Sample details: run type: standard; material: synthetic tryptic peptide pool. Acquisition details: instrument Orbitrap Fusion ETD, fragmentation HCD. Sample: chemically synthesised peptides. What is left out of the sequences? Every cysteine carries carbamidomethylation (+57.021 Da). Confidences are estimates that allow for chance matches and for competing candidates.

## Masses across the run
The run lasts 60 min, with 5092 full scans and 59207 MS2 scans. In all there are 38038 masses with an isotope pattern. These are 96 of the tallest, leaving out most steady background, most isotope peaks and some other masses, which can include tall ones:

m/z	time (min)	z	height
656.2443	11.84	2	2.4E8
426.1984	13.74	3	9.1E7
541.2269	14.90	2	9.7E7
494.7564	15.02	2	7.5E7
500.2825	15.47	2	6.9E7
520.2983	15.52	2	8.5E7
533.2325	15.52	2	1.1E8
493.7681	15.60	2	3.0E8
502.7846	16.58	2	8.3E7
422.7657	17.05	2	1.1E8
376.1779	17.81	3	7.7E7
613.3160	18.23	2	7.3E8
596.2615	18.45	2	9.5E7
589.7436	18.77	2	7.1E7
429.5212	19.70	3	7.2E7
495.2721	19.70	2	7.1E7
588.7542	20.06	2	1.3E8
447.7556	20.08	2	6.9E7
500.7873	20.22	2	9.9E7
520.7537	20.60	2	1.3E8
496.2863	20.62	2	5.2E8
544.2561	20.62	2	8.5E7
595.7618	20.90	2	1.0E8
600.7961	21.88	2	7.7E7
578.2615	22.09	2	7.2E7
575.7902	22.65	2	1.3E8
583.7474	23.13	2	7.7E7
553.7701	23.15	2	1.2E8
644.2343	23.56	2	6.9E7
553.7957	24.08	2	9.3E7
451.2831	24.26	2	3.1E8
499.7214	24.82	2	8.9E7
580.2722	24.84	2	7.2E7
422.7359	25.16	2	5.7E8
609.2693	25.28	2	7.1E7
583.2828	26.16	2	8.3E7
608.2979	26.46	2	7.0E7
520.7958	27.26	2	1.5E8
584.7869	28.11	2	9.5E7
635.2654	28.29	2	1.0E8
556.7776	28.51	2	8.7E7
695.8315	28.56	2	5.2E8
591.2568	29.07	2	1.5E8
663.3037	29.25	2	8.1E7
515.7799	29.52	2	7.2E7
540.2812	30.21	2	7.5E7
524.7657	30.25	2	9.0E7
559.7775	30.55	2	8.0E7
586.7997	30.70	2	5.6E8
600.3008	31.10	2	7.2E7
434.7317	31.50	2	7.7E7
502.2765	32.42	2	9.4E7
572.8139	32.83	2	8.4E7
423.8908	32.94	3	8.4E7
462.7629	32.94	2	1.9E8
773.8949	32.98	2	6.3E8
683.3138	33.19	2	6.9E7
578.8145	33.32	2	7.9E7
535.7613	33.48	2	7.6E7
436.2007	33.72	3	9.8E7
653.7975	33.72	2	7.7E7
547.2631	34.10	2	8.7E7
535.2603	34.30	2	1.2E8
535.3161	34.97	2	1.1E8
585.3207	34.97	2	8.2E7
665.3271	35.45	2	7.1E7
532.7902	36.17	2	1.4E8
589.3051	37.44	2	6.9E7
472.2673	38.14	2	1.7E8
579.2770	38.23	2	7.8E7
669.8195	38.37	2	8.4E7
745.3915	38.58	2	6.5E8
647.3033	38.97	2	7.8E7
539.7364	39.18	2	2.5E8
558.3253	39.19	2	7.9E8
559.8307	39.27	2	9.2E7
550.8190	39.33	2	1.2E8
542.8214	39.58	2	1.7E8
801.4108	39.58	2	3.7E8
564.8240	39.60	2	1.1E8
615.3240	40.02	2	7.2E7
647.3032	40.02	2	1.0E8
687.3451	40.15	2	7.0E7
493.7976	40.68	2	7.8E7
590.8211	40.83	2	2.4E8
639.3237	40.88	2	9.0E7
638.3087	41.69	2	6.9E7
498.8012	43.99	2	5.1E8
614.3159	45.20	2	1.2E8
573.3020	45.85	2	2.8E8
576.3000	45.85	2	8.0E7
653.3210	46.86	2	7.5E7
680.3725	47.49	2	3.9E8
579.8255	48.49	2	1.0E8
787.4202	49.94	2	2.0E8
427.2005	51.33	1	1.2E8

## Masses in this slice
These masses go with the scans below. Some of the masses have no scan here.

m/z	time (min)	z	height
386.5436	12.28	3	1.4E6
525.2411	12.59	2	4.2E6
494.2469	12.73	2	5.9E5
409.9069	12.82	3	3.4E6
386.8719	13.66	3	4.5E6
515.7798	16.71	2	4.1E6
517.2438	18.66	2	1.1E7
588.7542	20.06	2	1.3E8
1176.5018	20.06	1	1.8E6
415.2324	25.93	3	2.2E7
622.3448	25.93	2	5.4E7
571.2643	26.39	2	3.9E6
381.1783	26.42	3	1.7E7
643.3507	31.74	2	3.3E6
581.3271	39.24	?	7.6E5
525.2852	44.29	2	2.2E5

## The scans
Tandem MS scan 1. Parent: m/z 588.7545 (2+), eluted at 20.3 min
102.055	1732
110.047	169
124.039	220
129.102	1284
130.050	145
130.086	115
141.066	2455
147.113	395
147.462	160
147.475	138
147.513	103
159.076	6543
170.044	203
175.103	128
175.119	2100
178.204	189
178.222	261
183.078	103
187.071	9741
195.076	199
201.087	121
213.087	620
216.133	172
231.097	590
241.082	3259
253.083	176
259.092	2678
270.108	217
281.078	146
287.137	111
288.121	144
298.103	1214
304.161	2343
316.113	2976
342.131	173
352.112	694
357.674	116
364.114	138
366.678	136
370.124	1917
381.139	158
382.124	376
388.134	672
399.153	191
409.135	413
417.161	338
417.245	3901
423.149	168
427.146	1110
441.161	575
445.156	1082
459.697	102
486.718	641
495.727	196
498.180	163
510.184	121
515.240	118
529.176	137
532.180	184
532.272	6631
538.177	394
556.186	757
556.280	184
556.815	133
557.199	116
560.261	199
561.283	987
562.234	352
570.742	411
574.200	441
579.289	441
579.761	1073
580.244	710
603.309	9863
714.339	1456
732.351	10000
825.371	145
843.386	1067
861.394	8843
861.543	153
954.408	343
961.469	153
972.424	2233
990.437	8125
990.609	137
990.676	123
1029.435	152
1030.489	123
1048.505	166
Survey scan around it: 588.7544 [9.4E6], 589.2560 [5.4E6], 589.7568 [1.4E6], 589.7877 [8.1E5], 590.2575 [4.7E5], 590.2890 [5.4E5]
Possible identities:
- GEEEEADLER | very strong, 99%
Fragment ions: [(102.055, "imm E"), (159.076, "a2"), (175.119, "y1"), (183.078, "int EA-18"), (187.071, "b2"), (201.087, "int EA"), (231.097, "int EE-28"), (241.082, "int EE-18"), (259.092, "int EE"), (287.137, "y2-17"), (288.121, "a3"), (298.103, "b3-18"), (304.161, "y2"), (316.113, "b3"), (357.674, "y6-18^2+"), (366.678, "y6^2+"), (370.124, "int EEE-18"), (388.134, "int EEE"), (417.161, "a4"), (417.245, "y3"), (427.146, "b4-18"), (445.156, "b4"), (486.718, "y8-18^2+"), (495.727, "y8^2+"), (515.240, "y4-17"), (532.272, "y4"), (556.186, "b5-18"), (574.200, "b5"), (580.244, "parent-17^2+"), (603.309, "y5"), (714.339, "y6-18"), (732.351, "y6"), (843.386, "y7-18"), (861.394, "y7"), (972.424, "y8-18"), (990.437, "y8")]

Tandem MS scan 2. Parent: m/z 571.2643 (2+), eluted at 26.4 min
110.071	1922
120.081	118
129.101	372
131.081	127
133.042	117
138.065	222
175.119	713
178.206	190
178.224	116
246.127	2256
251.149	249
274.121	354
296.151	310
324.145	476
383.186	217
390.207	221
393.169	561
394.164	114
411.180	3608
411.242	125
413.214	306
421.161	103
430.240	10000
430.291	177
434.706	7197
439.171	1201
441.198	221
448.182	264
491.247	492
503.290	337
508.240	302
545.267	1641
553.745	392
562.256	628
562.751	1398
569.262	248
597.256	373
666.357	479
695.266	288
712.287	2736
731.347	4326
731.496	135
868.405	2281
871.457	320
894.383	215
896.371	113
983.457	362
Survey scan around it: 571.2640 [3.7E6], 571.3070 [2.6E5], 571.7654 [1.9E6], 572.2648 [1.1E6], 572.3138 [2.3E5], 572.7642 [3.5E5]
Possible identities:
- CLHWDPSAR | very strong, 99%
Fragment ions: [(110.071, "imm H"), (133.042, "a1"), (175.119, "y1"), (246.127, "a2"), (251.149, "int LH"), (274.121, "b2"), (296.151, "int HW-28"), (324.145, "int HW"), (383.186, "a3"), (393.169, "b3-18"), (411.180, "b3"), (413.214, "y4-17"), (430.240, "y4"), (434.706, "y7^2+"), (439.171, "int HWD"), (491.247, "y8^2+"), (545.267, "y5"), (562.256, "parent-18^2+"), (562.751, "parent-17^2+"), (569.262, "a4"), (597.256, "b4"), (712.287, "b5"), (731.347, "y6"), (868.405, "y7"), (896.371, "b7")]

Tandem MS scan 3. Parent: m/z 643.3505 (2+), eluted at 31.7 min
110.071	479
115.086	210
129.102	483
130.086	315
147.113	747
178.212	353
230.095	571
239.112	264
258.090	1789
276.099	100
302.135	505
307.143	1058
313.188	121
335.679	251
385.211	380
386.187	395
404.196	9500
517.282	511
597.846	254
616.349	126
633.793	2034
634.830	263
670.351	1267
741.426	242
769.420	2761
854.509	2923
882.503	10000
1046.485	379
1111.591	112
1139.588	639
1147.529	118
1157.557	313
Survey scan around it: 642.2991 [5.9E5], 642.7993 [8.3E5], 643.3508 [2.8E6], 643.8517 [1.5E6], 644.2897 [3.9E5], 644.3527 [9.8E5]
Possible identities:
- [Acetyl]-RTQIEVIPCK | very strong, 99%
Fragment ions: [(129.102, "y1-18"), (130.086, "y1-17"), (147.113, "y1"), (230.095, "int PC-28"), (258.090, "int PC"), (307.143, "y2"), (335.679, "b5^2+"), (385.211, "b6^2+"), (386.187, "y3-18"), (404.196, "y3"), (517.282, "y4"), (616.349, "y5"), (670.351, "b5"), (741.426, "a6"), (769.420, "b6"), (854.509, "a7"), (882.503, "b7"), (1111.591, "a9"), (1139.588, "b9")]

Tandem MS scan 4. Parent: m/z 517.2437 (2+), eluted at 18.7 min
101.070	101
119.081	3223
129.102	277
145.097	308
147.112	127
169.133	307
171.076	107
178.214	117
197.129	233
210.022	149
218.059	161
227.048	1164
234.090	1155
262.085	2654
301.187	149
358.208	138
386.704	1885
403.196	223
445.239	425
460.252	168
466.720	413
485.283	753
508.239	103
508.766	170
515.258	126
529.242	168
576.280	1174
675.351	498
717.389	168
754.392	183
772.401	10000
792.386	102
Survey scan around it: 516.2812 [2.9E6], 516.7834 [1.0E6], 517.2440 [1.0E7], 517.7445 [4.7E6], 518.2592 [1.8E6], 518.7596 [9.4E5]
Possible identities:
- TCPVMSGGPK | very strong, 99%
Fragment ions: [(129.102, "y1-18"), (147.112, "y1"), (169.133, "int PV-28"), (197.129, "int PV"), (234.090, "a2"), (262.085, "b2"), (301.187, "y3"), (358.208, "y4"), (386.704, "y8^2+"), (445.239, "y5"), (466.720, "y9^2+"), (508.239, "parent-18^2+"), (529.242, "int PVMSGG"), (576.280, "y6"), (675.351, "y7"), (754.392, "y8-18"), (772.401, "y8")]

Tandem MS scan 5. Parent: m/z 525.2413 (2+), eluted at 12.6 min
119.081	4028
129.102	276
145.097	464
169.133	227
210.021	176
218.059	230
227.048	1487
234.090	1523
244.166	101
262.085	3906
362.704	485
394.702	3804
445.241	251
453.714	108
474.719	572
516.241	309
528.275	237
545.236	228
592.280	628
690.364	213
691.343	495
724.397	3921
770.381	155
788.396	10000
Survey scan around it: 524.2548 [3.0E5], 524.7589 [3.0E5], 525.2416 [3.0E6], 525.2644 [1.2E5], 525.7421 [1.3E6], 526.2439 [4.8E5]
Against scan 4, this peptide measures about 16.00 Da heavier. Shared peaks include that scan's b2 and y5. Shifted by that mass, divided by the ion's charge: scan 4's y6 to 592.280, y7 to 691.343, y8 to 788.396, y8^2+ to 394.702, y9^2+ to 474.719.
Possible identities:
- TCPVM[Oxidation]SGGPK | very strong, 99%
Fragment ions: [(129.102, "y1-18"), (234.090, "a2"), (244.166, "y2"), (262.085, "b2"), (362.704, "y8-64^2+"), (394.702, "y8^2+"), (445.241, "y5"), (474.719, "y9^2+"), (516.241, "parent-18^2+"), (528.275, "y6-64"), (545.236, "int PVM[Oxidation]SGG"), (592.280, "y6"), (691.343, "y7"), (724.397, "y8-64"), (770.381, "y8-18"), (788.396, "y8")]

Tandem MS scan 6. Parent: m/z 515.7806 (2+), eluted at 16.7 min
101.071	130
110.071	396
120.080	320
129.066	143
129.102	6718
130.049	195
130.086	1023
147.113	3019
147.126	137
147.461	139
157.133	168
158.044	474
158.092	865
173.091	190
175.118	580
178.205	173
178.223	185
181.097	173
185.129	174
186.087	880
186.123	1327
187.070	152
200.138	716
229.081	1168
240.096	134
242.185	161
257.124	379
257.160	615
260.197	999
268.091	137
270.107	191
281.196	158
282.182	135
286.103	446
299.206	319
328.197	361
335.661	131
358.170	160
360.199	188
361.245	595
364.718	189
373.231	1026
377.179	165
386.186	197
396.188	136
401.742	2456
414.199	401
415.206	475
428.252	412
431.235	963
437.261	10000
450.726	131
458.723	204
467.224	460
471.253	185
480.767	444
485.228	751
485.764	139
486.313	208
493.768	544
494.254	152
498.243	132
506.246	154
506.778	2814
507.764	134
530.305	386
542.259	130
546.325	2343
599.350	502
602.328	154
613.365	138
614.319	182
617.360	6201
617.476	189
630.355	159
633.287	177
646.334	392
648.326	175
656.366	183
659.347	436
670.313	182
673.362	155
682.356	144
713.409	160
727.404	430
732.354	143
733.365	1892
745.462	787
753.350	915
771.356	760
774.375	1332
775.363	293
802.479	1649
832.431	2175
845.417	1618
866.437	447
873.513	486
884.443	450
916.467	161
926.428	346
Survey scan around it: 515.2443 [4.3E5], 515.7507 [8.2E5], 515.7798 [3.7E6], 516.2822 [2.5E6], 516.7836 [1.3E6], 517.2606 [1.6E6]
Possible identities:
- [Acetyl]-DAGKAGQTLK | very strong, 99%
Fragment ions: [(101.071, "imm Q"), (129.066, "int AG"), (129.102, "y1-18"), (130.049, "a1"), (130.086, "y1-17"), (147.113, "y1"), (158.044, "b1"), (158.092, "int GQ-28"), (186.087, "int GQ"), (186.123, "int GK"), (200.138, "int KA"), (229.081, "b2"), (242.185, "y2-18"), (257.124, "int AGQ"), (257.160, "int AGK"), (260.197, "y2"), (268.091, "b3-18"), (286.103, "b3"), (328.197, "int AGKA"), (335.661, "b7^2+"), (358.170, "int AGQT"), (361.245, "y3"), (364.718, "y7-17^2+"), (373.231, "y7^2+"), (377.179, "b8-18^2+"), (386.186, "b8^2+"), (396.188, "b4-18"), (401.742, "y8^2+"), (414.199, "b4"), (428.252, "y9-18^2+"), (437.261, "y9^2+"), (467.224, "b5-18"), (485.228, "b5"), (506.778, "parent-18^2+"), (542.259, "b6"), (546.325, "y5"), (599.350, "y6-18"), (617.360, "y6"), (670.313, "b7"), (745.462, "y7"), (753.350, "b8-18"), (771.356, "b8"), (802.479, "y8"), (866.437, "b9-18"), (873.513, "y9"), (884.443, "b9")]

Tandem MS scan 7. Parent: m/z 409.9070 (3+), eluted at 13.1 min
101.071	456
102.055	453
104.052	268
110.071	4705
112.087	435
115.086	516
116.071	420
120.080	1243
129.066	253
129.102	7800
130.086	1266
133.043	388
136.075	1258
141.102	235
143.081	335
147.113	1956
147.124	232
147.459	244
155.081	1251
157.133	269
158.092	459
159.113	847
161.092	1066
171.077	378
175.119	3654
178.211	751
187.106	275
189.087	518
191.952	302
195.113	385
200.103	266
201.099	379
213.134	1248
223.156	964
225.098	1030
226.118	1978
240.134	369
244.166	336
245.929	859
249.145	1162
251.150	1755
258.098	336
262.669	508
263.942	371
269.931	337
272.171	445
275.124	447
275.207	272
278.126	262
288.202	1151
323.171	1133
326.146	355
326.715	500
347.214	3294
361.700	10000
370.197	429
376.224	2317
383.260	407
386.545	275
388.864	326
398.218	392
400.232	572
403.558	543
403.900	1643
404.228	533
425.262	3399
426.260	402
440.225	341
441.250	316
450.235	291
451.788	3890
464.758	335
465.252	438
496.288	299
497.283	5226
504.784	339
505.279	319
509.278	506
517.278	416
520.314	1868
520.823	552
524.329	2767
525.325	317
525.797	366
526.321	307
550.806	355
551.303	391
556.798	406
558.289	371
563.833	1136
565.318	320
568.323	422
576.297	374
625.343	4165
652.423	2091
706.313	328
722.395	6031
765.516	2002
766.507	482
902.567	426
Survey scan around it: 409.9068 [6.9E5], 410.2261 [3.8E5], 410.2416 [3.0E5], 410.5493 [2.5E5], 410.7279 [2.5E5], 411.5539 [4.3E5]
Possible identities:
- TSHHLKVHLR | very strong, 99%
Fragment ions: [(110.071, "imm H"), (112.087, "imm R-17"), (158.092, "y1-17"), (161.092, "a2"), (171.077, "b2-18"), (175.119, "y1"), (189.087, "b2"), (213.134, "y3^2+"), (262.669, "y4^2+"), (288.202, "y2"), (326.146, "b3"), (326.715, "y5^2+"), (347.214, "y8^3+"), (376.224, "y9^3+"), (383.260, "y6^2+"), (403.900, "parent-18^3+"), (404.228, "parent-17^3+"), (425.262, "y3"), (426.260, "y3 isotope"), (451.788, "y7^2+"), (520.314, "y8^2+"), (520.823, "y8^2+ isotope"), (524.329, "y4"), (525.325, "y4 isotope"), (563.833, "y9^2+"), (652.423, "y5"), (765.516, "y6"), (766.507, "y6 isotope"), (902.567, "y7")]

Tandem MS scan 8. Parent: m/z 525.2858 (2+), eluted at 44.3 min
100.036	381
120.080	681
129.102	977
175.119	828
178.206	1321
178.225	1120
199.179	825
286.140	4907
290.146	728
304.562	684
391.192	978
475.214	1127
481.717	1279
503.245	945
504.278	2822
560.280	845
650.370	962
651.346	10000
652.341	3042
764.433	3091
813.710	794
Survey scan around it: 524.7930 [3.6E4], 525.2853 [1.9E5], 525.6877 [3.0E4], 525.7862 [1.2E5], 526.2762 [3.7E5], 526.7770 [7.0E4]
Possible identities:
- GDLLFLTN[Deamidated]R | very strong, 98%
Fragment ions: [(120.080, "imm F"), (175.119, "y1"), (286.140, "b3"), (290.146, "y2"), (391.192, "y3"), (504.278, "y4"), (651.346, "y5"), (652.341, "y5 isotope"), (764.433, "y6")]

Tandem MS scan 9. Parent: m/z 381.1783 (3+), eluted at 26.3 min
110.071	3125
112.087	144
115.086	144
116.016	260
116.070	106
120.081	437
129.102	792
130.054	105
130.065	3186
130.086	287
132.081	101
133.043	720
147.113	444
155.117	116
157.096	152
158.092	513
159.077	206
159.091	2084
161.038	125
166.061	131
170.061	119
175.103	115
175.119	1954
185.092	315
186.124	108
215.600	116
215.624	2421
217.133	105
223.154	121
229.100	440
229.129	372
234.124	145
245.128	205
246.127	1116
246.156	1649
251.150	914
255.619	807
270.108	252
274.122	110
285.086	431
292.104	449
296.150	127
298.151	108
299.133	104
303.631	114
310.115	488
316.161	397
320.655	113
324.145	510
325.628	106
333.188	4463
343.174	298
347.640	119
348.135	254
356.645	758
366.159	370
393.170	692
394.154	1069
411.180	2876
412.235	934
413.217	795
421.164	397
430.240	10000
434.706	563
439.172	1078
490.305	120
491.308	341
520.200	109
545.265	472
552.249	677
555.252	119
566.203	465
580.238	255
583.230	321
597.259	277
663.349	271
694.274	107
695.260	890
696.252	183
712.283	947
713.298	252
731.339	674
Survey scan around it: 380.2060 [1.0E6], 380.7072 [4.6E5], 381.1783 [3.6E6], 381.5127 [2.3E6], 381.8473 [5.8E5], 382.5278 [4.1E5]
Same neutral mass as scan 2, at another charge and at about the same time. The peaks in common include that scan's b3, b4, b5, y1, y4, y5, y6 and y7^2+.
Possible identities:
- CLHWDPSAR | very strong, 99%
Fragment ions: [(110.071, "imm H"), (112.087, "imm R-17"), (133.043, "a1"), (157.096, "int PS-28"), (158.092, "y1-17"), (159.077, "int SA"), (159.091, "imm W"), (175.119, "y1"), (185.092, "int PS"), (215.624, "y4^2+"), (223.154, "int LH-28"), (229.129, "y2-17"), (246.127, "a2"), (246.156, "y2"), (251.150, "int LH"), (274.122, "b2"), (296.150, "int HW-28"), (299.133, "b4^2+"), (316.161, "y3-17"), (324.145, "int HW"), (333.188, "y3"), (347.640, "b5-18^2+"), (356.645, "b5^2+"), (393.170, "b3-18"), (411.180, "b3"), (412.235, "y4-18"), (413.217, "y4-17"), (430.240, "y4"), (434.706, "y7^2+"), (439.172, "int HWD"), (545.265, "y5"), (552.249, "int LHWD"), (597.259, "b4"), (694.274, "b5-18"), (712.283, "b5"), (713.298, "b5 isotope"), (731.339, "y6")]

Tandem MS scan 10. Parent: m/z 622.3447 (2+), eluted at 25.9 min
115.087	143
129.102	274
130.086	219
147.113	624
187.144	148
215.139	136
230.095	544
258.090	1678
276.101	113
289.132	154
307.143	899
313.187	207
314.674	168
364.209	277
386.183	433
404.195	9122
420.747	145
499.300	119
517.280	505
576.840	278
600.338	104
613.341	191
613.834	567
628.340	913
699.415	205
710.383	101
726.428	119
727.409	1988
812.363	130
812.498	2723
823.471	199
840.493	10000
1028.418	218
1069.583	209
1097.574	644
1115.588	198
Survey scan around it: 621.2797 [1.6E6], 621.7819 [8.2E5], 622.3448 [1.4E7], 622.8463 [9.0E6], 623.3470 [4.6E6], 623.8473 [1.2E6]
Compared with scan 3, this peptide measures about 42.01 Da lighter. The peaks in common include that scan's y1, y2, y3 and y4. Shifted by that mass, divided by the ion's charge: that scan's b5 to 628.340, b5^2+ to 314.674, b6 to 727.409, b6^2+ to 364.209, b7 to 840.493.
Possible identities:
- RTQIEVIPCK | very strong, 99%
Fragment ions: [(129.102, "y1-18"), (130.086, "y1-17"), (147.113, "y1"), (230.095, "int PC-28"), (258.090, "int PC"), (289.132, "y2-18"), (307.143, "y2"), (314.674, "b5^2+"), (364.209, "b6^2+"), (386.183, "y3-18"), (404.195, "y3"), (420.747, "b7^2+"), (499.300, "b4"), (517.280, "y4"), (600.338, "a5"), (613.341, "parent-18^2+"), (613.834, "parent-17^2+"), (628.340, "b5"), (699.415, "a6"), (710.383, "b6-17"), (727.409, "b6"), (812.498, "a7"), (823.471, "b7-17"), (840.493, "b7"), (1069.583, "a9"), (1097.574, "b9")]

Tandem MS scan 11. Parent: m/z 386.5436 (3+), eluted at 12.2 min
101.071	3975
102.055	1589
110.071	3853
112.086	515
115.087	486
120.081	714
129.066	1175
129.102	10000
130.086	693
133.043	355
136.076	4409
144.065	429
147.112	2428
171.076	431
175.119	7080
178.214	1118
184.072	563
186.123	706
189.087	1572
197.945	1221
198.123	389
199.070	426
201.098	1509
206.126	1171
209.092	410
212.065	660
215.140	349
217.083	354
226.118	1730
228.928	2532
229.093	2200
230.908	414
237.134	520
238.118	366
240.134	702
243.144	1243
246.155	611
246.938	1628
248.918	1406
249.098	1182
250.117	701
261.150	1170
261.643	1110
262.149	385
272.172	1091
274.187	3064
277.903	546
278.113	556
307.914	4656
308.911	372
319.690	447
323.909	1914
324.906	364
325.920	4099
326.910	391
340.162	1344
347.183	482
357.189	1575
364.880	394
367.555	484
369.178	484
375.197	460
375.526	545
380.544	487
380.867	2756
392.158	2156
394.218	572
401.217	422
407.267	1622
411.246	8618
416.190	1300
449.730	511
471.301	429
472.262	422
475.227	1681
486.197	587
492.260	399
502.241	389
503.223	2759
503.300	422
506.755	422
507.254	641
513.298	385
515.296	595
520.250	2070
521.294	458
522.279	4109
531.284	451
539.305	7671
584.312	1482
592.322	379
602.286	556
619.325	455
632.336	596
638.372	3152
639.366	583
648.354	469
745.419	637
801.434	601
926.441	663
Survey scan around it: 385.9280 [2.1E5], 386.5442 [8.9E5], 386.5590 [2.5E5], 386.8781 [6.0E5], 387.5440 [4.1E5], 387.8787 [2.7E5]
Possible identities:
- KNNYVQHVR | very strong, 99%
Fragment ions: [(101.071, "imm Q"), (110.071, "imm H"), (112.086, "imm R-17"), (136.076, "imm Y"), (175.119, "y1"), (201.098, "int NN-28"), (206.126, "y3^2+"), (226.118, "b2-17"), (229.093, "int NN"), (237.134, "int HV"), (243.144, "b2"), (250.117, "int NY-28"), (261.643, "y4-17^2+"), (262.149, "y4-17^2+ isotope"), (274.187, "y2"), (278.113, "int NY"), (319.690, "y5^2+"), (340.162, "b3-17"), (357.189, "b3"), (380.544, "parent-18^3+"), (380.867, "parent-17^3+"), (392.158, "int NNY"), (394.218, "y3-17"), (411.246, "y3"), (449.730, "y7-17^2+"), (492.260, "b8^2+"), (502.241, "b4-18"), (503.223, "b4-17"), (506.755, "y8-17^2+"), (520.250, "b4"), (521.294, "y4-18"), (522.279, "y4-17"), (539.305, "y4"), (619.325, "b5"), (638.372, "y5"), (639.366, "y5 isotope"), (801.434, "y6")]

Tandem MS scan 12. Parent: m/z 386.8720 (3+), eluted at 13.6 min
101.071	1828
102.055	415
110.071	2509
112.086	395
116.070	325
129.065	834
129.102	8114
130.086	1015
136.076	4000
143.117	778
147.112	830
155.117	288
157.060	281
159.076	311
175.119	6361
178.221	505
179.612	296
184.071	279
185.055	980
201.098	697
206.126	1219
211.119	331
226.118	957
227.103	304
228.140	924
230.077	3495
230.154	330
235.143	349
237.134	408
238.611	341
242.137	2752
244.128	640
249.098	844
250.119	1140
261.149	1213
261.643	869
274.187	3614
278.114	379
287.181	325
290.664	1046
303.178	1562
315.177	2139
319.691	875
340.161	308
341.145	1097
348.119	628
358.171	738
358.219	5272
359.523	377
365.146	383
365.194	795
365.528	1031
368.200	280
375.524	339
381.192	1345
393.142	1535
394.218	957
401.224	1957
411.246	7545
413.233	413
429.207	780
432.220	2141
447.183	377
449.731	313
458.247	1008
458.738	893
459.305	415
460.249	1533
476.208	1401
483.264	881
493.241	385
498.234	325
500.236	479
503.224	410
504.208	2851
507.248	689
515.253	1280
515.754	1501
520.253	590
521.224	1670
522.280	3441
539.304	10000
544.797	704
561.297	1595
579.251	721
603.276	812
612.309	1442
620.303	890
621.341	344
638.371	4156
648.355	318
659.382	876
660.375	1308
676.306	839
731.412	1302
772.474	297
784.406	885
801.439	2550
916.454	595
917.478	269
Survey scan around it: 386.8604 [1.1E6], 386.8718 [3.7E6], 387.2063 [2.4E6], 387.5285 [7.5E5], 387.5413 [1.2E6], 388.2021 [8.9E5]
Against scan 11, this peptide measures about 0.99 Da heavier. Recurring here: that scan's y1, y2, y3, y3^2+, y4, y5, y5^2+ and y6. Moved by the same mass: that scan's b2 to 244.128, b3 to 358.171, b5 to 620.303.
Possible identities:
- KN[Deamidated]NYVQHVR | strong, 90%
- KNN[Deamidated]YVQHVR | very weak, 10%
The peaks do not settle the modification site.
Fragment ions for the first candidate: [(101.071, "imm Q"), (110.071, "imm H"), (112.086, "imm R-17"), (136.076, "imm Y"), (175.119, "y1"), (206.126, "y3^2+"), (226.118, "b2-18"), (227.103, "b2-17"), (230.077, "int N[Deamidated]N"), (237.134, "int HV"), (244.128, "b2"), (250.119, "int NY-28"), (261.643, "y4-17^2+"), (274.187, "y2"), (278.114, "int NY"), (319.691, "y5^2+"), (340.161, "b3-18"), (341.145, "b3-17"), (358.171, "b3"), (365.194, "int VQH"), (381.192, "parent-17^3+"), (393.142, "int N[Deamidated]NY"), (394.218, "y3-17"), (401.224, "y6^2+"), (411.246, "y3"), (449.731, "y7-17^2+"), (458.247, "y7^2+"), (503.224, "b4-18"), (504.208, "b4-17"), (507.248, "y8-17^2+"), (515.754, "y8^2+"), (522.280, "y4-17"), (539.304, "y4"), (603.276, "b5-17"), (620.303, "b5"), (621.341, "y5-17"), (638.371, "y5"), (784.406, "y6-17"), (801.439, "y6")]

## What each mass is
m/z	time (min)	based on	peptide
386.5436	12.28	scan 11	KNNYVQHVR
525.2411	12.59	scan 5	TCPVM[Oxidation]SGGPK
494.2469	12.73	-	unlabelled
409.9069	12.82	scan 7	TSHHLKVHLR
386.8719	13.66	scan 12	KN[Deamidated]NYVQHVR (site uncertain)
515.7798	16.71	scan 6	[Acetyl]-DAGKAGQTLK
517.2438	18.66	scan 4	TCPVMSGGPK
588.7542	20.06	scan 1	GEEEEADLER
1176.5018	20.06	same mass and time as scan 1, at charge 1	GEEEEADLER
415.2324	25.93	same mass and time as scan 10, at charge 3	RTQIEVIPCK
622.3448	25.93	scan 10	RTQIEVIPCK
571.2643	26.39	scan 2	CLHWDPSAR
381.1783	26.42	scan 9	CLHWDPSAR
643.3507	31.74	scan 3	[Acetyl]-RTQIEVIPCK
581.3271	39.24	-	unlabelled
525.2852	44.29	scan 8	GDLLFLTN[Deamidated]R